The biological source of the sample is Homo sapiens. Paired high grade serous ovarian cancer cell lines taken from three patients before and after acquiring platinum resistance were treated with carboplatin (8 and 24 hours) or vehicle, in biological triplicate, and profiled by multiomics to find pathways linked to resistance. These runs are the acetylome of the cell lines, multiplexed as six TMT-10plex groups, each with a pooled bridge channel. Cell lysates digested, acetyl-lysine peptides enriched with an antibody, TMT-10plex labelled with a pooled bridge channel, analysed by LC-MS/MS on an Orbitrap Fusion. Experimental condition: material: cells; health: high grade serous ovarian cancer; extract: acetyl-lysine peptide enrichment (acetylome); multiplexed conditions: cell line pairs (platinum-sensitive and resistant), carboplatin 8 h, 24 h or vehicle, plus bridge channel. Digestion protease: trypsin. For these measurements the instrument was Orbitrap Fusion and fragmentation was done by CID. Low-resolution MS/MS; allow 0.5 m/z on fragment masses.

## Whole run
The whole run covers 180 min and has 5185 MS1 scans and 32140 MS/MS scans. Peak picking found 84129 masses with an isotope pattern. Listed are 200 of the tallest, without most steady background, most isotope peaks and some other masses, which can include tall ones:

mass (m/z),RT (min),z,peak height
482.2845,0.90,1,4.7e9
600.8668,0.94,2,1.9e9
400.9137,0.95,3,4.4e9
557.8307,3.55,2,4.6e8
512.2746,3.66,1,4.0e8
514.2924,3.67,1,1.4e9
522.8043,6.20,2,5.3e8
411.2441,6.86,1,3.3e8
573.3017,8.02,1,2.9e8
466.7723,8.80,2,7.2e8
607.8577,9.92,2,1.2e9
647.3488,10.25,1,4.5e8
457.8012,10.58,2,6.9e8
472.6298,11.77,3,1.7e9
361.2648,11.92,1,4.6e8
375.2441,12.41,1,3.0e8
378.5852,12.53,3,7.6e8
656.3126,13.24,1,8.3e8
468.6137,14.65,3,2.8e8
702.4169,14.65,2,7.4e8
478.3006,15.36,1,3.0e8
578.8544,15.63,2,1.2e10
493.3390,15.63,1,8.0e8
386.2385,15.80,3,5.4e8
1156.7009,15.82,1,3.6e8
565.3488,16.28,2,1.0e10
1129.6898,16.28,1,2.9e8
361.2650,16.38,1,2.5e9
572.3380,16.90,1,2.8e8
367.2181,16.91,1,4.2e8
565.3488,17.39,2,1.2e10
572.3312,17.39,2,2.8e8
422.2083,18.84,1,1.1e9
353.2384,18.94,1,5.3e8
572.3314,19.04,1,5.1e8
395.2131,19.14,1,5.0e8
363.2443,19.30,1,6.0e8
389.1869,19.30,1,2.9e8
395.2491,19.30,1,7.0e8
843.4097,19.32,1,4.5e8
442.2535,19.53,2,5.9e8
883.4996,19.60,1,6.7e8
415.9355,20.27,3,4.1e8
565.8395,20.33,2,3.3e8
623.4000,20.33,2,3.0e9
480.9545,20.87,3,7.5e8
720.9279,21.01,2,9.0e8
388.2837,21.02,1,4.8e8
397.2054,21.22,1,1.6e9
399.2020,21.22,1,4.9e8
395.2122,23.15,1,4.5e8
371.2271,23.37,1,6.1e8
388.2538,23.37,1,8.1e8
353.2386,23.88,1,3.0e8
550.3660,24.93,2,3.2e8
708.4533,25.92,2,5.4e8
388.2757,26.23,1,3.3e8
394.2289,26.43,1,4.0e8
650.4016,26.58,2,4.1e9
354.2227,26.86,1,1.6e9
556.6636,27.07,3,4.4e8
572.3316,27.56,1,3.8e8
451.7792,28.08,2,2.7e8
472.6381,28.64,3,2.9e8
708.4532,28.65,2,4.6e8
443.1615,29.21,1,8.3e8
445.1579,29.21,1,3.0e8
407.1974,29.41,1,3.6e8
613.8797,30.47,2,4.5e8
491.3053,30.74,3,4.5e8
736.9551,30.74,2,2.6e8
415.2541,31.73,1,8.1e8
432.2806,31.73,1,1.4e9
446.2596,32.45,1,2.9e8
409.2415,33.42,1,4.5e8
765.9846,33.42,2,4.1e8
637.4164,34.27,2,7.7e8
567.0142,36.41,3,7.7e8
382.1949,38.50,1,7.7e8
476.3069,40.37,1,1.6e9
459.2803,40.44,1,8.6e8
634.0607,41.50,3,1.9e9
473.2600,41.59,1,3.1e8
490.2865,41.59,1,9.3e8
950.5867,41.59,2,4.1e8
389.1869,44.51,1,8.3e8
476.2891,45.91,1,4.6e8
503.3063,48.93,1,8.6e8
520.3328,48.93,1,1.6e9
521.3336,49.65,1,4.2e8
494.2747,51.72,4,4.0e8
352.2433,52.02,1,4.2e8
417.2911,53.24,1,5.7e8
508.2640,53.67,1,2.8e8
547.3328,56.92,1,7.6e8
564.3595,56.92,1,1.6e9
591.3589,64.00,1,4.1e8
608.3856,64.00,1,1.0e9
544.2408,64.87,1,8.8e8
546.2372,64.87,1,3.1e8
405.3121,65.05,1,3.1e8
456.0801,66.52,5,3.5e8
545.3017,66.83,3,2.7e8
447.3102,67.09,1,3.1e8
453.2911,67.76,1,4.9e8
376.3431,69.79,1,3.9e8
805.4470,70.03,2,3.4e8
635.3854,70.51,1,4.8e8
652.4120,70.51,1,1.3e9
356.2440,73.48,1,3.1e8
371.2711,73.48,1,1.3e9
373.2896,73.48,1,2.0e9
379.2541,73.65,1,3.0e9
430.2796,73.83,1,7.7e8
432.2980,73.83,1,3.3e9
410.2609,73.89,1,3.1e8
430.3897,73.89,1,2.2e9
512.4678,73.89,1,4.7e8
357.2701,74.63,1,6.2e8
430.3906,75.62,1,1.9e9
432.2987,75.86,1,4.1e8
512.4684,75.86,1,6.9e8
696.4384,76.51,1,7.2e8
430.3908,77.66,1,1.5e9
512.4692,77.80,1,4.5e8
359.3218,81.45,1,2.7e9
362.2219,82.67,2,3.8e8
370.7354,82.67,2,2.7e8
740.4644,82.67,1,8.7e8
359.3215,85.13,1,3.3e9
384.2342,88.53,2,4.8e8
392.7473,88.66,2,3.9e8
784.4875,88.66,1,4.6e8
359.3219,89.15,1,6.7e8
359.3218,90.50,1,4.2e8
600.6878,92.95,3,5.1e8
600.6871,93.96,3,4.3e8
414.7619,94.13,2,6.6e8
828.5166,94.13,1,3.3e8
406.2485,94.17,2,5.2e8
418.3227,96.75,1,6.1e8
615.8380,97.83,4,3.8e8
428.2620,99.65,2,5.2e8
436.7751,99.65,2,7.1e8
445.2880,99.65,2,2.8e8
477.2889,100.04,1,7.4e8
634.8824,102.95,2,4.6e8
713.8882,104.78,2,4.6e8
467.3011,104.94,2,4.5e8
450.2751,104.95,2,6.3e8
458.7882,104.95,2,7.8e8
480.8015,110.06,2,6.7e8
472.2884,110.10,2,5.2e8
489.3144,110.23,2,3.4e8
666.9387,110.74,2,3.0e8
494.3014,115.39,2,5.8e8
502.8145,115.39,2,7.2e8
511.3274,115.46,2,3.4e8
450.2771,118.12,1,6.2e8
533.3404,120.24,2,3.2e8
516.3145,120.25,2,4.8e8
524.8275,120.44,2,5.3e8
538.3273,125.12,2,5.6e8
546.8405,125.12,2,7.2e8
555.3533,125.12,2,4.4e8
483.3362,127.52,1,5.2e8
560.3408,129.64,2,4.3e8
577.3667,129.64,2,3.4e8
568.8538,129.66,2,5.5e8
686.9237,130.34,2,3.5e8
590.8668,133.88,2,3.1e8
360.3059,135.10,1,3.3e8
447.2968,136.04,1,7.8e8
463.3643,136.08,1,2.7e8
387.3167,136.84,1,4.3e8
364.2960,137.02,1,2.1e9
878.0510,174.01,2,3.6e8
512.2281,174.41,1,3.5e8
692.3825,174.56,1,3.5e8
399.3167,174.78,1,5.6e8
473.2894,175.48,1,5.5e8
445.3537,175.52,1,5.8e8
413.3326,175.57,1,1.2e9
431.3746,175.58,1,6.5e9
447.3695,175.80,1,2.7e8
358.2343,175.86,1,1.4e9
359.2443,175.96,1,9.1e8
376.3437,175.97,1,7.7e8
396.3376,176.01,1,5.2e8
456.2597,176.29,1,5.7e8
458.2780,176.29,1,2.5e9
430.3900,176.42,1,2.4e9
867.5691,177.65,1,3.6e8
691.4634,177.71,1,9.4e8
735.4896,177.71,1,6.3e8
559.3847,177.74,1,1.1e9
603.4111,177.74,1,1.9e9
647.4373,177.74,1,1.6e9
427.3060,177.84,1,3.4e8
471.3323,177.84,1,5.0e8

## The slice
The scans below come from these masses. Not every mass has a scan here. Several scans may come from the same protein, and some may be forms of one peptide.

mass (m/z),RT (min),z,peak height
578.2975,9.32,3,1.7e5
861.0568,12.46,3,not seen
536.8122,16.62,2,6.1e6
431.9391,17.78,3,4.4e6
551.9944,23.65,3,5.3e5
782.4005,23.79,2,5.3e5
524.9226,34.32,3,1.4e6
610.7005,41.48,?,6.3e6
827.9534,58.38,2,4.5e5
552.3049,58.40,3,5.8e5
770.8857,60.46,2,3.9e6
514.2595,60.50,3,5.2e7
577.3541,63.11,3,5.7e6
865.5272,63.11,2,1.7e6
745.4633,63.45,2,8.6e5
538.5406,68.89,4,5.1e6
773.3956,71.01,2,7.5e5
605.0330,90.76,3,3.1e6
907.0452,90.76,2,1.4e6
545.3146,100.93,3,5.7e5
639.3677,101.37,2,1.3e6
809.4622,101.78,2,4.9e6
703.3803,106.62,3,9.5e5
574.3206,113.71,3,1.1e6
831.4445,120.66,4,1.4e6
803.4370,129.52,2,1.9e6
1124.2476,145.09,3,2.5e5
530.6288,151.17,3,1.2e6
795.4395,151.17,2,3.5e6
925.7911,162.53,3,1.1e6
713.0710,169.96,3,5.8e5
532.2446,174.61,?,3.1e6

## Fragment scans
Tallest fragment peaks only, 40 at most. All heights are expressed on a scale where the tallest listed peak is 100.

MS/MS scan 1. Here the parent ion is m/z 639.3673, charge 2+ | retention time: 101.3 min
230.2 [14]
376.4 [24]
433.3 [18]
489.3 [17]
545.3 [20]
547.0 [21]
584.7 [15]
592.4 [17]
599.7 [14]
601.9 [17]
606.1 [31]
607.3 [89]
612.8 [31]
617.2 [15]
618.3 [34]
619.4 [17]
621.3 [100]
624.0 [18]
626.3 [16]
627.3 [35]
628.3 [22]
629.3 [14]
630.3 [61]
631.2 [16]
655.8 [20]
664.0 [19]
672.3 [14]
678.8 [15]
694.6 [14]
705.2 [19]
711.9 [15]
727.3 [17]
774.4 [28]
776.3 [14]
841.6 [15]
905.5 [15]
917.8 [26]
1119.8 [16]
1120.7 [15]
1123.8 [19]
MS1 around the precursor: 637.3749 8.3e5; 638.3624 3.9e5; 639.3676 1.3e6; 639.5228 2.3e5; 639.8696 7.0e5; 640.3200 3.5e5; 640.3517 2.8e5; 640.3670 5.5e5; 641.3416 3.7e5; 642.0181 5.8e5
Candidates, best first:
1. (tmt)-MSVLNMVVR - low
Protein: Pre-rRNA-processing protein TSR1 homolog (TSR1, Q2NL82), if the peptide is right
Interpreted peaks: 547.0 b3 | 618.3 y5 | 619.4 y5 isotope | 630.3 precursor-H2O^2 | 774.4 b5 | 905.5 b6

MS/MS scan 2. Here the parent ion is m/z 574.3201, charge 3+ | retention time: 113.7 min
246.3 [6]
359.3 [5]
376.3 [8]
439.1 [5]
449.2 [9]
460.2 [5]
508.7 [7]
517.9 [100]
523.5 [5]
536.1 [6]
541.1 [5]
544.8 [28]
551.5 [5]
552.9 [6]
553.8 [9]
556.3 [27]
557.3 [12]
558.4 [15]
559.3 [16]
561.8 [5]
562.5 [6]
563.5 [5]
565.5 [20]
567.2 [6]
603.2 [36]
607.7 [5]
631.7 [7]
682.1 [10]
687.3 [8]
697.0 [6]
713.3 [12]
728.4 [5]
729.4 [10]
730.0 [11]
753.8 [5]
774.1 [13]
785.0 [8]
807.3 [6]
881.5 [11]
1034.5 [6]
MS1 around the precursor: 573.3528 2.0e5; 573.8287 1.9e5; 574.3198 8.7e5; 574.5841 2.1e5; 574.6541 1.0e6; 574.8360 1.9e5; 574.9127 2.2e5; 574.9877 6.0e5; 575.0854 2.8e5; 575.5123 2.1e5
Candidates, best first:
1. (tmt)-DDSFLGK(ac)LGGTLAR - very high
Protein: Alpha-parvin (PARVA, Q9NVD7)
Interpreted peaks: 246.3 y2 | 359.3 y3 | 508.7 b7-H2O^2 | 517.9 b7^2 | 556.3 y6-H2O | 557.3 y6-H2O isotope | 565.5 b8-H2O^2 | 603.2 b9^2 | 682.1 b11^2 | 687.3 y7 | 729.4 b12-H2O^2 | 774.1 b13^2 | 807.3 b5 | 1034.5 b7

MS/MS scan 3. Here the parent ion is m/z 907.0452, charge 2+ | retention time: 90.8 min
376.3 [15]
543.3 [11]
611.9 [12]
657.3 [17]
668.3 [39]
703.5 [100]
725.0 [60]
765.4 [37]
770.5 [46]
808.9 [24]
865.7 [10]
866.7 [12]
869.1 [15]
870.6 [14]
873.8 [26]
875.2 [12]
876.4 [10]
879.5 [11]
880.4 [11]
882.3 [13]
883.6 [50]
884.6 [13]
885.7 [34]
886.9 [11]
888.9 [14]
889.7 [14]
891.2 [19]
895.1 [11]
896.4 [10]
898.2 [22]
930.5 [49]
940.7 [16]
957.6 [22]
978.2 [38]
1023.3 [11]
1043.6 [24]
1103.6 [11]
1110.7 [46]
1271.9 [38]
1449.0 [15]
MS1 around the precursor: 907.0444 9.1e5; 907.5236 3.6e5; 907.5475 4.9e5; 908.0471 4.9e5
Candidates, best first:
1. (tmt)-AIENLIGK(ac)PTEK(tmt) - very high
Protein: Remodeling and spacing factor 1 (RSF1, Q96T23)
Interpreted peaks: 376.3 y1 | 543.3 b3 | 657.3 b4 | 703.5 y4 | 770.5 b5 | 865.7 b6-H2O | 866.7 b6-NH3 | 883.6 b6 | 884.6 b6 isotope | 898.2 precursor-H2O^2 | 930.5 y6 | 940.7 b7 | 1043.6 y7 | 1110.7 b8

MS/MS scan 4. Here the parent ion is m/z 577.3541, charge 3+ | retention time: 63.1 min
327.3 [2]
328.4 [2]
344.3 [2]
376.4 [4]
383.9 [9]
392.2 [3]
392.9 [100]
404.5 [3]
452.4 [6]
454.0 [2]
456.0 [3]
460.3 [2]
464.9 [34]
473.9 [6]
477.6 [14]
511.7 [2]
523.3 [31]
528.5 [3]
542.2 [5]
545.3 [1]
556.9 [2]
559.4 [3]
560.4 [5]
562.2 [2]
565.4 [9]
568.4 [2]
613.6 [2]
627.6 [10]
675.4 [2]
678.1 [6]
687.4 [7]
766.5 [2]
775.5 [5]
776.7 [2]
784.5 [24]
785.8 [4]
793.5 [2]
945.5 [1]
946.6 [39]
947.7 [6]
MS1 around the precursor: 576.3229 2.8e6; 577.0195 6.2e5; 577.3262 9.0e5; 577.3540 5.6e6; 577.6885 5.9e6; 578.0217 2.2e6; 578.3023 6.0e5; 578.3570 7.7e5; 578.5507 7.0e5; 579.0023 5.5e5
Candidates, best first:
1. (tmt)-GTSISTK(ac)PPLTK(tmt) - very high
Protein: Replication factor C subunit 4 (RFC4, P35249)
Interpreted peaks: 376.4 y1 | 383.9 y5-H2O^2 | 392.9 y5^2 | 464.9 b7-H2O^2 | 473.9 b7^2 | 477.6 y2 or y6^2 | 528.5 y7^2 | 627.6 b10^2 | 675.4 b5 | 678.1 b11^2 | 687.4 y4 | 766.5 y5-H2O | 784.5 y5 | 946.6 b7 | 947.7 b7 isotope

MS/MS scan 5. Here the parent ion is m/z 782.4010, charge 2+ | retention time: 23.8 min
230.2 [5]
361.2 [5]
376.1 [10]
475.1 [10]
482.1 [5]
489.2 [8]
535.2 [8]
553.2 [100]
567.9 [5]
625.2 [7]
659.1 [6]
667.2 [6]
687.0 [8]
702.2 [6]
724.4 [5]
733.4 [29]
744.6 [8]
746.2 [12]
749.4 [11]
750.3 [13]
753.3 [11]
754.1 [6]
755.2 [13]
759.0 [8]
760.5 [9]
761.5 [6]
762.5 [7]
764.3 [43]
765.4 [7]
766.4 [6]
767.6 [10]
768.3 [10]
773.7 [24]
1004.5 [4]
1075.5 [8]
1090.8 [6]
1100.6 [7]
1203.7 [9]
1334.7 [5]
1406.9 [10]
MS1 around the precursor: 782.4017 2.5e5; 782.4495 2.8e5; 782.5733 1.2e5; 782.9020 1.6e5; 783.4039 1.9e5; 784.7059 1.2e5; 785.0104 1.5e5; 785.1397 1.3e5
Candidates, best first:
1. (tmt)-MQANNAK(ac)AMSAR - high
Protein: Large ribosomal subunit protein eL29 (RPL29, P47914)
Interpreted peaks: 361.2 b1 | 489.2 b2 | 535.2 y5 | 760.5 a5 | 773.7 precursor-H2O^2 | 1004.5 y9 | 1075.5 y10 | 1100.6 b8 | 1203.7 y11

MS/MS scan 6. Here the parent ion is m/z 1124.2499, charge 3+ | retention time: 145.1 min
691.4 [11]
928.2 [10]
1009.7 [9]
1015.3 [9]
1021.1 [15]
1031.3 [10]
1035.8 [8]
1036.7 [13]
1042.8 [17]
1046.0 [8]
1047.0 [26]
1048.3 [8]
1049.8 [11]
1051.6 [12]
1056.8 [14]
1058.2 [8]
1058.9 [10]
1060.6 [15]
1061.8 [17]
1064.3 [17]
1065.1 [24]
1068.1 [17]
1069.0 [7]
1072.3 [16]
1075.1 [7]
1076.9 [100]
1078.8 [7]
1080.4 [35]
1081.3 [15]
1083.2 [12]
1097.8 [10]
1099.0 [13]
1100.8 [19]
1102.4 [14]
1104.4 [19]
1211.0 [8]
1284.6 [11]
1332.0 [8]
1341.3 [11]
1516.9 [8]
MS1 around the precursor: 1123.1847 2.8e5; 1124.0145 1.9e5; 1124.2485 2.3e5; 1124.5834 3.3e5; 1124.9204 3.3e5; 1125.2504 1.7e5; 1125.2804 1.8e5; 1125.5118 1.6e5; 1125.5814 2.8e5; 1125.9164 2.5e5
Candidates, best first:
1. (tmt)-HYGIGWVSMANAGPDTNGSQFFITLTK(tmt) - low
Protein: Peptidyl-prolyl cis-trans isomerase C (PPIC, P45877), if the peptide is right
Interpreted peaks: 691.4 y4 | 928.2 y15^2 | 1042.8 b7 | 1064.3 b19-H2O^2 | 1099.0 y7 | 1211.0 b21^2 | 1284.6 b22^2 | 1332.0 b10 or b23-H2O^2 | 1516.9 b12

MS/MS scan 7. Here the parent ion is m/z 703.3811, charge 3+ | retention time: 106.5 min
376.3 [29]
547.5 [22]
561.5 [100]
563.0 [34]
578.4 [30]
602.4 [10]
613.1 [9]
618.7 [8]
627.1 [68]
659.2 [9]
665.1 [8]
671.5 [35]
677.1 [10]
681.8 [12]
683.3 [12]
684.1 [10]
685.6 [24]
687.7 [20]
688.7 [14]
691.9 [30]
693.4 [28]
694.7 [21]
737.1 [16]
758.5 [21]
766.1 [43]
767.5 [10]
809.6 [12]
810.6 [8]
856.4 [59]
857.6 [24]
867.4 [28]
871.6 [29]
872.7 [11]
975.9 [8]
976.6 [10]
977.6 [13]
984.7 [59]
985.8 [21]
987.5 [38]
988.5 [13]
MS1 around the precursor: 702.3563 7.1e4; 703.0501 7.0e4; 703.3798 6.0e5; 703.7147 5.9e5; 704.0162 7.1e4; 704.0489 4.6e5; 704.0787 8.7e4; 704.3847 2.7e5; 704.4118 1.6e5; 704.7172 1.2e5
Candidates, best first:
1. (tmt)-QTWLLLHMYDSDK(tmt) - very high
Protein: Protein cholesin (CHLSN, Q9BRJ6)
Interpreted peaks: 376.3 y1 | 561.5 b7^2 | 563.0 y7^2 | 578.4 y3 | 627.1 b8^2 | 693.4 y4 | 758.5 b4 | 766.1 b10^2 | 809.6 b11^2 | 856.4 y5 | 857.6 y5 isotope | 871.6 b5 | 872.7 b5 isotope | 984.7 b6 | 985.8 b6 isotope | 987.5 y6 | 988.5 y6 isotope

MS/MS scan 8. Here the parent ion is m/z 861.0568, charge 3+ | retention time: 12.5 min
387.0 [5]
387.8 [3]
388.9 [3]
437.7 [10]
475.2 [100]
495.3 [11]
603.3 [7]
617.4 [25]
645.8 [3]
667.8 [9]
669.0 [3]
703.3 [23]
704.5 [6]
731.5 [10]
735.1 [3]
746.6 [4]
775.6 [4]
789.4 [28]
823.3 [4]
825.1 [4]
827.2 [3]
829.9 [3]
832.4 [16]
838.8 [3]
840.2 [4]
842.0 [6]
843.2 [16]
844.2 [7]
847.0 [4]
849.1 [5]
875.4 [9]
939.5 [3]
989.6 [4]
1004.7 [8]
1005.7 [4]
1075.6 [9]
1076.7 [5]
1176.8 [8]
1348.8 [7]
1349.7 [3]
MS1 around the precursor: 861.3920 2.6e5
Candidates, best first:
1. (tmt)-ERDEDDEDGDGDGDGATGK(ac)K(tmt) - very high
Protein: Methionine aminopeptidase 2 (METAP2, P50579)
Interpreted peaks: 437.7 b5^2 | 495.3 b6^2 | 603.3 y3 | 617.4 b8^2 | 703.3 b10^2 | 731.5 a4 | 775.6 y5 | 789.4 b12^2 | 832.4 y6 | 875.4 b14^2 | 939.5 b16^2 | 989.6 b6 | 1004.7 y8 | 1005.7 y8 isotope | 1176.8 y10 | 1348.8 y12 | 1349.7 y12 isotope

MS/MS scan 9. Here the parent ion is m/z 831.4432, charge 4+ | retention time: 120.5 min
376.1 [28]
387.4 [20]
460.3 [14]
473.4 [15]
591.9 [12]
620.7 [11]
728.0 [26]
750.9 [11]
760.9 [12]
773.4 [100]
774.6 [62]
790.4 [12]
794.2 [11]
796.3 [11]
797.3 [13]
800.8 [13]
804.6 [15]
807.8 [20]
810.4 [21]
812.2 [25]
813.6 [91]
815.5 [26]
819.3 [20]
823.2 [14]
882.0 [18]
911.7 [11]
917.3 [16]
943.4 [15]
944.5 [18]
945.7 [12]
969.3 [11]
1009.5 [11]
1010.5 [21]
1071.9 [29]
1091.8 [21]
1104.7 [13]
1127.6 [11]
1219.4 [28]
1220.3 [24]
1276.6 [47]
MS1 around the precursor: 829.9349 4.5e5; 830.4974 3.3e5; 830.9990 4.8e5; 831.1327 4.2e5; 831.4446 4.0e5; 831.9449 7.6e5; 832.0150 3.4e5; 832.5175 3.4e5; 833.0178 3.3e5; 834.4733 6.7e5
Candidates, best first:
1. (tmt)-SVQFLIQHGFNFNQQYAQGIPYHK(tmt) - very high
Protein: Target of EGR1 protein 1 (TOE1, Q96GM8)
Interpreted peaks: 376.1 y1 | 591.9 b8^2 | 750.9 b11^2 | 773.4 y4 | 815.5 b12-H2O^2 | 882.0 b13^2 | 917.3 b6 | 943.4 y6 | 969.3 y14^2 | 1009.5 b15^2 | 1219.4 b19^2

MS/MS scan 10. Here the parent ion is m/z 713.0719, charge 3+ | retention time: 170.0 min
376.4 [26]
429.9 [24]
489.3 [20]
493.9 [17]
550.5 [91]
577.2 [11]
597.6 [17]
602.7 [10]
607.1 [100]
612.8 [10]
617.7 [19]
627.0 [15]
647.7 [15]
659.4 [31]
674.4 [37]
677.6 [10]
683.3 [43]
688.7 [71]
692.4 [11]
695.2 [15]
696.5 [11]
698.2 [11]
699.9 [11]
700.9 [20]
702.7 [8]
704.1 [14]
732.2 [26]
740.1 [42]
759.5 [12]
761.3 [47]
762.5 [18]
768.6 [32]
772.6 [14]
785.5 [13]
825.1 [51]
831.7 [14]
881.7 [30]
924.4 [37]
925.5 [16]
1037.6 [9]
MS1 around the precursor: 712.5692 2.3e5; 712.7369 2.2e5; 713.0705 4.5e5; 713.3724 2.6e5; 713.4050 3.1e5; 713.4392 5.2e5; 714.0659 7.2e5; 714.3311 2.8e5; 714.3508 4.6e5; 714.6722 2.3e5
Candidates, best first:
1. (tmt)-MLLTAVQLLYSPESSVR via the M+1 peak - very high
Protein: Nucleolar pre-ribosomal-associated protein 1 (URB1, O60287)
Interpreted peaks: 550.5 b8^2 | 577.2 y5 | 607.1 b9^2 | 674.4 y6 | 688.7 b10^2 | 732.2 b11^2 | 759.5 b5 | 761.3 y7 | 762.5 y7 isotope | 924.4 y8 | 925.5 y8 isotope | 1037.6 y9

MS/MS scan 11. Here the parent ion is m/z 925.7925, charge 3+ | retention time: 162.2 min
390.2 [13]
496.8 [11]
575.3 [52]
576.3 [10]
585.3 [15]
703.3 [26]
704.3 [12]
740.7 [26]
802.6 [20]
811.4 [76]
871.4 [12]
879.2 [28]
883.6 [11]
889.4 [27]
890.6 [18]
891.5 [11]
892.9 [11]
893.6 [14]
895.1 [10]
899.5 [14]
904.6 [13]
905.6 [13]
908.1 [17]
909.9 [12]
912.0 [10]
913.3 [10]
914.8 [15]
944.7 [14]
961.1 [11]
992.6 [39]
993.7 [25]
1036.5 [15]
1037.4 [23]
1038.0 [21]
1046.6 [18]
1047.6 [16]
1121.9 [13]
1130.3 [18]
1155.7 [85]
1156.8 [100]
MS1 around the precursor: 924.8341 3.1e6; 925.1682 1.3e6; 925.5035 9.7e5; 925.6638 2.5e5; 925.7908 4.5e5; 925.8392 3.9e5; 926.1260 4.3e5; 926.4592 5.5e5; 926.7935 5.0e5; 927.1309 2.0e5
Candidates, best first:
1. (tmt)-SWGGYVLYPQVMEFWQGQTNR - high
Protein: Pyridoxine-5'-phosphate oxidase (PNPO, Q9NVS9)
Interpreted peaks: 390.2 y3 | 575.3 y5 | 576.3 y5 isotope | 703.3 y6 | 704.3 y6 isotope | 871.4 y7-H2O | 889.4 y7 | 892.9 y14^2 | 992.6 b7 | 993.7 b7 isotope | 1036.5 y8 | 1155.7 b8

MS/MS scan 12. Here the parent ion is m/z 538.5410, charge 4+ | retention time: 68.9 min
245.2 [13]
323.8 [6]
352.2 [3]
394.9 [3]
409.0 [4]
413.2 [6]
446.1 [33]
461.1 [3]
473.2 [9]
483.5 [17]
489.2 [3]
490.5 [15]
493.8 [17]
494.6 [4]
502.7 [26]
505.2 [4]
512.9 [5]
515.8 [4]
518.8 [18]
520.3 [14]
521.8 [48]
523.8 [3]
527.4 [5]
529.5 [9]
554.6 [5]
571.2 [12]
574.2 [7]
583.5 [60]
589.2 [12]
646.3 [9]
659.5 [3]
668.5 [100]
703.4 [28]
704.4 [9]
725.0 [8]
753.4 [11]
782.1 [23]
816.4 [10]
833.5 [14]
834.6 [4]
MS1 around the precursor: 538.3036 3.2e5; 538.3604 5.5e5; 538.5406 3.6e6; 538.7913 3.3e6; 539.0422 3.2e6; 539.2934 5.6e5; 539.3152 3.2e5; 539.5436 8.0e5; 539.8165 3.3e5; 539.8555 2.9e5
Candidates, best first:
1. (tmt)-IFVGGIK(ac)EDTEEHHLR - low
2. (tmt)-LFVGGIK(ac)EDTEEHHLR - low
Protein: Heterogeneous nuclear ribonucleoproteins A2/B1 (HNRNPA2B1, P22626) (or a close relative)
Interpreted peaks (first sequence): 446.1 y10^3 | 483.5 y11^3 | 490.5 b2 | 493.8 b7^2 | 502.7 y12^3 | 518.8 y8^2 | 521.8 y13^3 | 571.2 b3-H2O | 574.2 y9-H2O^2 | 583.5 y9^2 | 589.2 b3 | 646.3 b4 | 668.5 y10^2 | 703.4 b5 | 704.4 b5 isotope | 725.0 y11^2 | 753.4 y12^2 | 782.1 y13^2 | 816.4 b6

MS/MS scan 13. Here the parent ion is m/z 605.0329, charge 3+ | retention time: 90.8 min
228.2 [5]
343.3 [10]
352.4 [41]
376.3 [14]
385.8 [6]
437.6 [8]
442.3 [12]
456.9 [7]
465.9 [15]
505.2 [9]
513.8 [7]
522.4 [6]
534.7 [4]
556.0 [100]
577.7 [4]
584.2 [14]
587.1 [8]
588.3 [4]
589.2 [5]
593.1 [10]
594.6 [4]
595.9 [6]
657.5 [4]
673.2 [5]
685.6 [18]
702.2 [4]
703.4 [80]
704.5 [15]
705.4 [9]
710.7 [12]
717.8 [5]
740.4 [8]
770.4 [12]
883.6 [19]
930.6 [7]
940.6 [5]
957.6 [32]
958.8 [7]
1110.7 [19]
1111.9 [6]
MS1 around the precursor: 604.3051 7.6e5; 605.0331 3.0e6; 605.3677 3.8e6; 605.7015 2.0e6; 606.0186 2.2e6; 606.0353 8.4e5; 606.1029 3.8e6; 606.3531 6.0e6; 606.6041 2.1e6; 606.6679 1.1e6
The same neutral mass as scan 3, in a different charge state and at about the same time. Shared peaks include that scan's b5, b6, b7, b8, y1, y4 and y6.
Candidates, best first:
1. (tmt)-AIENLIGK(ac)PTEK(tmt) - very high
Protein: Remodeling and spacing factor 1 (RSF1, Q96T23)
Interpreted peaks: 352.4 y4^2 | 376.3 y1 | 442.3 b6^2 | 456.9 y6-H2O^2 | 465.9 y6^2 | 505.2 y2 or y11^3 | 522.4 y7^2 | 556.0 b8^2 | 703.4 y4 | 704.5 y4 isotope | 710.7 b11-H2O^2 or b11-NH3^2 | 770.4 b5 | 883.6 b6 | 930.6 y6 | 940.6 b7 | 1110.7 b8 | 1111.9 b8 isotope

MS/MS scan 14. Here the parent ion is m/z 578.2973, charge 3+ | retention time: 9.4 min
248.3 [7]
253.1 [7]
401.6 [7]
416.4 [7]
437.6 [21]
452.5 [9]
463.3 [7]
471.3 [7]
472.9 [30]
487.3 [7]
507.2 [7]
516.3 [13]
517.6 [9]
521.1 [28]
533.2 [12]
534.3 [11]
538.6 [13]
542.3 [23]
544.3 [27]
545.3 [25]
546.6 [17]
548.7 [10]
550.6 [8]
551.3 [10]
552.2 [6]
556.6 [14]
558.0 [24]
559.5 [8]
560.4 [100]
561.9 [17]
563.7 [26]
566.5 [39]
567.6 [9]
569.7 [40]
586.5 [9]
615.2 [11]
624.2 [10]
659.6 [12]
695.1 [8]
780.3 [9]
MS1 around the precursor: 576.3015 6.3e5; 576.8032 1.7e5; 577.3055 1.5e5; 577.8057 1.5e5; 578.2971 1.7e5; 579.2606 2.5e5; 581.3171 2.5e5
Candidates, best first:
1. (tmt)-ASGGQDGAASSAGAAK(ac)R - high
Protein: Nucleolar pre-ribosomal-associated protein 1 (URB1, O60287)
Interpreted peaks: 416.4 y3 | 437.6 b8^2 | 472.9 b9^2 | 487.3 y4 | 507.2 b10-H2O^2 | 516.3 b10^2 | 544.3 y5 | 586.5 b12-H2O^2 | 615.2 y6 | 624.2 b13^2 | 659.6 b14^2 | 695.1 b15^2 | 780.3 b16^2

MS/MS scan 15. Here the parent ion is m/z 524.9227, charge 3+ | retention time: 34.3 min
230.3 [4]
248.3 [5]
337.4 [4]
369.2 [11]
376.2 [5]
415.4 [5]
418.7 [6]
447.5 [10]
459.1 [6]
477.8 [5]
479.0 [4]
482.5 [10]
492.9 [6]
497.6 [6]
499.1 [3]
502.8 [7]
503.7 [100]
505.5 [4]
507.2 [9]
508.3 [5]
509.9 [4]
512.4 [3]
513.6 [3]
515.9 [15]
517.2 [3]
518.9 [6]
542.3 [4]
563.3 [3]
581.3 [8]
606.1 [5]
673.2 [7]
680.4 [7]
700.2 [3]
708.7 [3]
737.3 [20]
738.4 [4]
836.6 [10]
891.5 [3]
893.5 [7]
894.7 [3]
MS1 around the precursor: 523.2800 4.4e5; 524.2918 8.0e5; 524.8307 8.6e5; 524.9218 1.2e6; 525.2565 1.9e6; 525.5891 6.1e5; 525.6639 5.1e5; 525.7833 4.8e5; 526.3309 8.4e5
Candidates, best first:
1. (tmt)-SYTVGVMM(ox)M(ox)HR - moderate
2. (tmt)-SYTVGVM(ox)MM(ox)HR - very low
Protein: Serpin H1 (SERPINH1, P50454)
Interpreted peaks (first sequence): 369.2 y5^2 or b5^2 | 447.5 y7^2 | 563.3 b3-H2O | 581.3 b3 | 680.4 b4 | 737.3 y5 or b5 | 836.6 b6 or y6 | 893.5 y7 | 894.7 y7 isotope

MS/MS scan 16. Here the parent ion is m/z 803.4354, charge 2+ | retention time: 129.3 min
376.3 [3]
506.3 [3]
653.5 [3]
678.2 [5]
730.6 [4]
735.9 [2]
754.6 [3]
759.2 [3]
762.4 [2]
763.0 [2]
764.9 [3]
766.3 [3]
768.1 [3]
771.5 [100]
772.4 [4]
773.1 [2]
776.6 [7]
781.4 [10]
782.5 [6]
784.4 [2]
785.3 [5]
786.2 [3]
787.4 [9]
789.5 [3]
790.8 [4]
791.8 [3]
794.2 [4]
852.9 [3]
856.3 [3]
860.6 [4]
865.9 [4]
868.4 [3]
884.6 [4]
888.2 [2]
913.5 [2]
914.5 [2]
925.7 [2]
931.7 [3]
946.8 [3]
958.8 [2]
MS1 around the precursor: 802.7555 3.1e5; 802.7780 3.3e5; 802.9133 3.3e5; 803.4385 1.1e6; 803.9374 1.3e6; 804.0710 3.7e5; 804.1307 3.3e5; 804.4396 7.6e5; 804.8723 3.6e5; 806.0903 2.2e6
Candidates, best first:
1. (tmt)-YLFIFSVANM(ox)R - low
Protein: mRNA turnover protein 4 homolog (MRTO4, Q9UKD2), if the peptide is right
Interpreted peaks: 506.3 b2 | 653.5 b3 | 913.5 b5

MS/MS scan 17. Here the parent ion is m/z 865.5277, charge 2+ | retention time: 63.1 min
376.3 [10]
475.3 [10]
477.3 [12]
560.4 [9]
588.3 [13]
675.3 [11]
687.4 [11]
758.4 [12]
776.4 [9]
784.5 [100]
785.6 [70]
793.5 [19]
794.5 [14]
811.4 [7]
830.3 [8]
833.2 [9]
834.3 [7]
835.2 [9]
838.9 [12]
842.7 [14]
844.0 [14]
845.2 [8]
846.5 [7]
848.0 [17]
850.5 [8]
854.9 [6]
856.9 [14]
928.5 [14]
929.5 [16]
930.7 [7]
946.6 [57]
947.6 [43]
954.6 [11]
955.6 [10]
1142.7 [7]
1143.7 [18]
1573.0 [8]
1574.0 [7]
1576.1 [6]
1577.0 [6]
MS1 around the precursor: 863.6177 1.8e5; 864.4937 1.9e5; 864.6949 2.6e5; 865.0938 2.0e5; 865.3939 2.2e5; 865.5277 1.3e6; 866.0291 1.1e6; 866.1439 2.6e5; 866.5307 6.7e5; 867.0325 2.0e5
The same neutral mass as scan 4, in a different charge state and at about the same time. Shared peaks include scan 4's b5, b7, y1, y4 and y5.
Candidates, best first:
1. (tmt)-GTSISTK(ac)PPLTK(tmt) - very high
Protein: Replication factor C subunit 4 (RFC4, P35249)
Interpreted peaks: 376.3 y1 | 475.3 b3 | 477.3 y2 | 560.4 a4 | 588.3 b4 | 675.3 b5 | 687.4 y4 | 758.4 b6-H2O | 776.4 b6 | 784.5 y5 | 928.5 b7-H2O | 929.5 b7-NH3 | 930.7 b7-NH3 isotope | 946.6 b7 | 947.6 b7 isotope | 954.6 y6 | 1142.7 y8

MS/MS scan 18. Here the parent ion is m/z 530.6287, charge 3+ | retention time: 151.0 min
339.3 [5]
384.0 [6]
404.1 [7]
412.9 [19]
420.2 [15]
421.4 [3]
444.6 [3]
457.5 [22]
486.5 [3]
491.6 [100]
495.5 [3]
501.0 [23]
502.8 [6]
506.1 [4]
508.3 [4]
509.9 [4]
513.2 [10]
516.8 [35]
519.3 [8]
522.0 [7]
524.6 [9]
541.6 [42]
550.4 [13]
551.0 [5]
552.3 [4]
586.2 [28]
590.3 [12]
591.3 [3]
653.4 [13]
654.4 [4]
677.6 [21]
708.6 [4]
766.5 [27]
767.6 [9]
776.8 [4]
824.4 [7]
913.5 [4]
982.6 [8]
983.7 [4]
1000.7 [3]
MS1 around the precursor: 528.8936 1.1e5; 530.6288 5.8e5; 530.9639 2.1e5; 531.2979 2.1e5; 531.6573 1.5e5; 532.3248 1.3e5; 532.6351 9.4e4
Candidates, best first:
1. (tmt)-YLFIFSVANMR - very high
Protein: mRNA turnover protein 4 homolog (MRTO4, Q9UKD2)
Interpreted peaks: 339.3 y6^2 | 412.9 y7^2 | 420.2 y3 | 421.4 y3 isotope | 457.5 b5^2 | 491.6 b6-H2O^2 | 501.0 b6^2 | 524.6 precursor-H2O^3 | 541.6 b7-H2O^2 | 550.4 b7^2 | 586.2 b8^2 | 590.3 y5 | 591.3 y5 isotope | 653.4 b3 | 654.4 b3 isotope | 708.6 b10^2 | 766.5 b4 | 767.6 b4 isotope | 824.4 y7 | 913.5 b5 | 982.6 b6-H2O | 983.7 b6-H2O isotope | 1000.7 b6

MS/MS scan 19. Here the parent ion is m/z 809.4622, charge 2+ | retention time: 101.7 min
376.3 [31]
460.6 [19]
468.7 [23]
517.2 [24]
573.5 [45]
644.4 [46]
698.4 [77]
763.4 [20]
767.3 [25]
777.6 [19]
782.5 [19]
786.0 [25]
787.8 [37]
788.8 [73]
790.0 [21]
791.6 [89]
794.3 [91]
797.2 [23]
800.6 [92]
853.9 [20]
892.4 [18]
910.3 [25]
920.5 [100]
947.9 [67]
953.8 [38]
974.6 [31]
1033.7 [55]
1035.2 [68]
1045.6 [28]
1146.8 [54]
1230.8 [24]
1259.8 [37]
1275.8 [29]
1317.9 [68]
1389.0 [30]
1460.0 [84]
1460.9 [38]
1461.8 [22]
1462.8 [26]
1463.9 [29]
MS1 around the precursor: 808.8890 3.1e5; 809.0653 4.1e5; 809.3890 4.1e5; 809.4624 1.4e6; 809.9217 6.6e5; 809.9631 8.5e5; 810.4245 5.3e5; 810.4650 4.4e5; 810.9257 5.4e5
Candidates, best first:
1. (tmt)-ASGQAFELILSPR - very high
Protein: Stathmin (STMN1, P16949)
Interpreted peaks: 573.5 b4 | 644.4 b5 | 698.4 y6 | 763.4 a6 | 791.6 b6 | 800.6 precursor-H2O^2 | 920.5 b7 | 974.6 y8 | 1033.7 b8 | 1045.6 y9 | 1146.8 b9 | 1230.8 y11 | 1259.8 b10 | 1317.9 y12

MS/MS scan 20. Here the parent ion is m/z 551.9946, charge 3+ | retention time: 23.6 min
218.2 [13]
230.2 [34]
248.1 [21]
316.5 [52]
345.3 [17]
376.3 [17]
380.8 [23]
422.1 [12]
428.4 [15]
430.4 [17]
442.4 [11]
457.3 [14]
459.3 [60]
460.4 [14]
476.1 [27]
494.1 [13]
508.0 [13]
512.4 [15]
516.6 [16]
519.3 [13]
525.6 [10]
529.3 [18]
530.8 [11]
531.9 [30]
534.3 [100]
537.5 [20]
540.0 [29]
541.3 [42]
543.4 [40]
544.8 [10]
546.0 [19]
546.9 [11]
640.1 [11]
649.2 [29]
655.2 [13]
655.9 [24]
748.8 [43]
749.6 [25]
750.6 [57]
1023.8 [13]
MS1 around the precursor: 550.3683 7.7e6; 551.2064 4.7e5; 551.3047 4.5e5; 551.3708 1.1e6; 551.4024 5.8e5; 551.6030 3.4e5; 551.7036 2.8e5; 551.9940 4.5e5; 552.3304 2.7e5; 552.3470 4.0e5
Candidates, best first:
1. (tmt)-DK(ac)HIEEVRK(tmt) - high
Protein: Stathmin (STMN1, P16949)
Interpreted peaks: 316.5 y3^2 | 345.3 b1 | 376.3 y1 | 380.8 y4^2 or y7^3 | 512.4 b6^2 | 640.1 b8^2 | 655.9 y8^2

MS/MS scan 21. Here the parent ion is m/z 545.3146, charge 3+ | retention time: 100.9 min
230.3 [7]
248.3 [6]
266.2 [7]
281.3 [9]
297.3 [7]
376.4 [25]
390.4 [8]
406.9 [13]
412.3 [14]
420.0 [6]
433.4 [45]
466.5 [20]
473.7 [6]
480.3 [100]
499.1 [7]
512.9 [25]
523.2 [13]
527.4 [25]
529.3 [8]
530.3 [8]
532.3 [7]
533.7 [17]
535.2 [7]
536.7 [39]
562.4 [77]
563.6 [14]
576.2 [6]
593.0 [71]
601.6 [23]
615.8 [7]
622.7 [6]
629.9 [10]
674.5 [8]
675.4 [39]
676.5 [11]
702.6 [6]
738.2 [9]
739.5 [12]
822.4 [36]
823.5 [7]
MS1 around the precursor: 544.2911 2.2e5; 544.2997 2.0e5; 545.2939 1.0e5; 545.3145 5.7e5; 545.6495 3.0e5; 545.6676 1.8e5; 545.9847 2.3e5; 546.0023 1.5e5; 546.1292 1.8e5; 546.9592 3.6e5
Candidates, best first:
1. (tmt)-MNTVFHIWK(tmt) - very high
Protein: Protein NipSnap homolog 3A (NIPSNAP3A, Q9UFN0)
Interpreted peaks: 376.4 y1 | 406.9 y4^2 | 480.3 y5^2 or b6^2 | 536.7 b7^2 | 562.4 y2 | 576.2 b3 | 629.9 b8^2 | 675.4 b4 or y3 | 822.4 b5 | 823.5 b5 isotope

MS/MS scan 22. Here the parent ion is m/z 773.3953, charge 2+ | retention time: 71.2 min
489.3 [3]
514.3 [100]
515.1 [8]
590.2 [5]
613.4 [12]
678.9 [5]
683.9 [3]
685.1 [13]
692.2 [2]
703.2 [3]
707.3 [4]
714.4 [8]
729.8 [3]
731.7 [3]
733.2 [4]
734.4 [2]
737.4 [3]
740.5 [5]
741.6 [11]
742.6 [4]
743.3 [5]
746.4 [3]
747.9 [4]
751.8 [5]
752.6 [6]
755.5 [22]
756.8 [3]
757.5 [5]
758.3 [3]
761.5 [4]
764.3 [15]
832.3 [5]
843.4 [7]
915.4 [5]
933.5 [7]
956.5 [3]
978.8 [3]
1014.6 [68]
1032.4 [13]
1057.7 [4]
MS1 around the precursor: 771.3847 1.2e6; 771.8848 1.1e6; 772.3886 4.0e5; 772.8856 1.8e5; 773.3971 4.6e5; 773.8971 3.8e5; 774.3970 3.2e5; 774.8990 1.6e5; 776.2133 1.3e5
Candidates, best first:
1. (ac)-M(ox)EK(ac)TLETVPLER - very high
Protein: Heterogeneous nuclear ribonucleoproteins A2/B1 (HNRNPA2B1, P22626)
Interpreted peaks: 489.3 b3 | 514.3 y4 | 515.1 y4 isotope | 590.2 b4 | 613.4 y5 | 685.1 b5-H2O | 703.2 b5 | 714.4 y6 | 764.3 precursor-H2O^2 | 832.3 b6 | 843.4 y7 | 915.4 b7-H2O | 933.5 b7 | 956.5 y8 | 1014.6 b8-H2O | 1032.4 b8 | 1057.7 y9

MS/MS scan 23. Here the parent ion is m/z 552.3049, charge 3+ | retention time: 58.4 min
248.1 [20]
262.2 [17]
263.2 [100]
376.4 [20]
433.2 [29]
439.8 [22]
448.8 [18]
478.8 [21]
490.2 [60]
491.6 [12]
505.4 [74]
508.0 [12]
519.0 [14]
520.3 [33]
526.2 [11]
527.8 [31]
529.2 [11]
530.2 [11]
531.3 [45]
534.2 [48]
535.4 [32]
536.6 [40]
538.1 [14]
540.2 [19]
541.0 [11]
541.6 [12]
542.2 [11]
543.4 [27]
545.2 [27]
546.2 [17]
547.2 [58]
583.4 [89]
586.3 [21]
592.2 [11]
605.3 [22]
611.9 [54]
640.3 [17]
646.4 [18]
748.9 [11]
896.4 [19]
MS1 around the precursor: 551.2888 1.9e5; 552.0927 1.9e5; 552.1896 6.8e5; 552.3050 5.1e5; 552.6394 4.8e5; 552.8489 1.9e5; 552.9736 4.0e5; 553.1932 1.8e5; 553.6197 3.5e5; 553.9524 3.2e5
Candidates, best first:
1. (tmt)-GFSC(cam)GSAIVGGGK(tmt) - high
2. (tmt)-EMYQDLRNK(tmt) - very low
Protein: Keratin, type II cytoskeletal 4 (KRT4, P19013) (or a close relative), a common contaminant
Interpreted peaks (first sequence): 376.4 y1 | 433.2 y2 | 439.8 b7-H2O^2 | 448.8 b7^2 | 478.8 y9-H2O^2 | 490.2 y3 | 505.4 b8^2 | 547.2 y4 | 583.4 b10^2 | 640.3 b12^2 | 646.4 y5 | 896.4 b7

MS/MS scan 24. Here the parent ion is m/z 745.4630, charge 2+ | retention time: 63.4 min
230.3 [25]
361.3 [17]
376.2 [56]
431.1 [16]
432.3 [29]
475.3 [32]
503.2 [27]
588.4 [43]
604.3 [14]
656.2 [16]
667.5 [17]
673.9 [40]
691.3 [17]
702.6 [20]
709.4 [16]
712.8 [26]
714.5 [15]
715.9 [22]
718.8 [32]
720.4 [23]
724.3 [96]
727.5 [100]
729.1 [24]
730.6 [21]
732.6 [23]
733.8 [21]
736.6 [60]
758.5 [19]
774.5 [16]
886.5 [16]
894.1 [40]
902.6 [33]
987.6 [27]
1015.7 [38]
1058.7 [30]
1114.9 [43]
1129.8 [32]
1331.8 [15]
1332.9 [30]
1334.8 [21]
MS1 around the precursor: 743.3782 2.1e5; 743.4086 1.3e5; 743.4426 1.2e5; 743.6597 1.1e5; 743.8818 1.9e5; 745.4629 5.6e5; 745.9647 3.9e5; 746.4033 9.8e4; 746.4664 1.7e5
Candidates, best first:
1. (tmt)-MAATQK(ac)LVK(tmt) - very high
Protein: AN1-type zinc finger protein 1 (ZFAND1, Q8TCF1)
Interpreted peaks: 361.3 b1 | 376.2 y1 | 432.3 b2 | 475.3 y2 or a3 | 503.2 b3 | 588.4 y3 | 604.3 b4 | 714.5 b5-H2O | 732.6 b5 | 736.6 precursor-H2O^2 | 758.5 y4 | 886.5 y5 | 902.6 b6 | 987.6 y6 | 1015.7 b7 | 1058.7 y7 | 1114.9 b8 | 1129.8 y8

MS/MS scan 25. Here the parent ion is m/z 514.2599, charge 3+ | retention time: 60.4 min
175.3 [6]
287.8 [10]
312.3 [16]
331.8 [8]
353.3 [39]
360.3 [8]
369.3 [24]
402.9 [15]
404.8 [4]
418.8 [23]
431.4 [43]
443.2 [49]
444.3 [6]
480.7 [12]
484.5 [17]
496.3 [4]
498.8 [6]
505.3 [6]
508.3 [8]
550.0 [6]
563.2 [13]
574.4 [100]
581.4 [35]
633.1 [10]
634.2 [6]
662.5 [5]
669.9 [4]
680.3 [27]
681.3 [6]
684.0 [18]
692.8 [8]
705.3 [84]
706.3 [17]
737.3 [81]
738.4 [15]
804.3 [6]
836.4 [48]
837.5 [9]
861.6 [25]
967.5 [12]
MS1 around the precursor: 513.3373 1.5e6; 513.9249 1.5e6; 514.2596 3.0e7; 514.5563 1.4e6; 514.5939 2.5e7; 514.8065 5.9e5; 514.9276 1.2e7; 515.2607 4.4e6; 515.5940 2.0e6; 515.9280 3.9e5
Candidates, best first:
1. (tmt)-SYTVGVMMMHR - very high
Protein: Serpin H1 (SERPINH1, P50454)
Interpreted peaks: 175.3 y1 | 287.8 y4^2 | 312.3 y2 | 353.3 y5^2 | 360.3 b5-H2O^2 | 369.3 b5^2 | 402.9 y6^2 | 418.8 b6^2 | 431.4 y7^2 | 443.2 y3 | 444.3 y3 isotope | 480.7 y8^2 | 484.5 b7^2 | 508.3 precursor-H2O^3 | 550.0 b8^2 | 563.2 b3-H2O | 574.4 y4 | 581.4 b3 | 662.5 b4-H2O | 680.3 b4 | 681.3 b4 isotope | 684.0 b10^2 | 705.3 y5 | 706.3 y5 isotope | 737.3 b5 | 738.4 b5 isotope | 804.3 y6 | 836.4 b6 | 837.5 b6 isotope | 861.6 y7 | 967.5 b7

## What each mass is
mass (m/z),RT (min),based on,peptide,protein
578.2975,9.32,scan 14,(tmt)-ASGGQDGAASSAGAAK(ac)R,URB1
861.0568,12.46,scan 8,(tmt)-ERDEDDEDGDGDGDGATGK(ac)K(tmt),METAP2
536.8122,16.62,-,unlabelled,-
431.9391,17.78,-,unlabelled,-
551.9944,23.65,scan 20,(tmt)-DK(ac)HIEEVRK(tmt),STMN1
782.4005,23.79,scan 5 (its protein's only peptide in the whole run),(tmt)-MQANNAK(ac)AMSAR,RPL29 (rests on one peptide)
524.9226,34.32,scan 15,(tmt)-SYTVGVMM(ox)M(ox)HR (site uncertain),SERPINH1
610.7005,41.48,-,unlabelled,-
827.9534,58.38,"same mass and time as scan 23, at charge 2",(tmt)-GFSC(cam)GSAIVGGGK(tmt),"KRT4 (or a close relative), a contaminant"
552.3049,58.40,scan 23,(tmt)-GFSC(cam)GSAIVGGGK(tmt),"KRT4 (or a close relative), a contaminant"
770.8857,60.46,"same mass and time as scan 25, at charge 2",(tmt)-SYTVGVMMMHR,SERPINH1
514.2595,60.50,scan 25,(tmt)-SYTVGVMMMHR,SERPINH1
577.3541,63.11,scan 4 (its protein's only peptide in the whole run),(tmt)-GTSISTK(ac)PPLTK(tmt),RFC4 (rests on one peptide)
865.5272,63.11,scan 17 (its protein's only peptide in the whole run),(tmt)-GTSISTK(ac)PPLTK(tmt),RFC4 (rests on one peptide)
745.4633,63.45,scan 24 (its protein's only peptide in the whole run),(tmt)-MAATQK(ac)LVK(tmt),ZFAND1 (rests on one peptide)
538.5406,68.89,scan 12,(tmt)-IFVGGIK(ac)EDTEEHHLR (I or L uncertain),HNRNPA2B1 (or a close relative)
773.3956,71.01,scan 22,(ac)-M(ox)EK(ac)TLETVPLER,HNRNPA2B1
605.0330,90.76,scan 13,(tmt)-AIENLIGK(ac)PTEK(tmt),RSF1
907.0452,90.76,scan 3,(tmt)-AIENLIGK(ac)PTEK(tmt),RSF1
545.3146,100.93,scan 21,(tmt)-MNTVFHIWK(tmt),NIPSNAP3A
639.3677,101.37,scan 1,(tmt)-MSVLNMVVR (uncertain),"TSR1, if the peptide is right"
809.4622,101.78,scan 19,(tmt)-ASGQAFELILSPR,STMN1
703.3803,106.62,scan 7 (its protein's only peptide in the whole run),(tmt)-QTWLLLHMYDSDK(tmt),CHLSN (rests on one peptide)
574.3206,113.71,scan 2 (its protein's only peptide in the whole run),(tmt)-DDSFLGK(ac)LGGTLAR,PARVA (rests on one peptide)
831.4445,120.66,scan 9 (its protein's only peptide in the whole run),(tmt)-SVQFLIQHGFNFNQQYAQGIPYHK(tmt),TOE1 (rests on one peptide)
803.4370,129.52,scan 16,(tmt)-YLFIFSVANM(ox)R (uncertain),"MRTO4, if the peptide is right"
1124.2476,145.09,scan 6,(tmt)-HYGIGWVSMANAGPDTNGSQFFITLTK(tmt) (uncertain),"PPIC, if the peptide is right"
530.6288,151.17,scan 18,(tmt)-YLFIFSVANMR,MRTO4
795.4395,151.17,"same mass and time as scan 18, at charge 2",(tmt)-YLFIFSVANMR,MRTO4
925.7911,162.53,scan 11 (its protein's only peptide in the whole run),(tmt)-SWGGYVLYPQVMEFWQGQTNR,PNPO (rests on one peptide)
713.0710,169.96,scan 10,(tmt)-MLLTAVQLLYSPESSVR via the M+1 peak,URB1
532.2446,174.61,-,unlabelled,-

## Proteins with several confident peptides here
- Scans 10 and 14: 2 peptides of Nucleolar pre-ribosomal-associated protein 1 (URB1, O60287). These scans cover residues 8-24 and 1450-1466 of its 2271 residues.
- Scans 12 and 22: 2 peptides of Heterogeneous nuclear ribonucleoproteins A2/B1 (HNRNPA2B1, P22626). These scans cover residues 1-12 and 114-129 of its 353 residues. 1 of the peptides could also come from a close relative.
- Scans 19 and 20: 2 peptides of Stathmin (STMN1, P16949). These scans cover residues 15-27 and 127-135 of its 149 residues.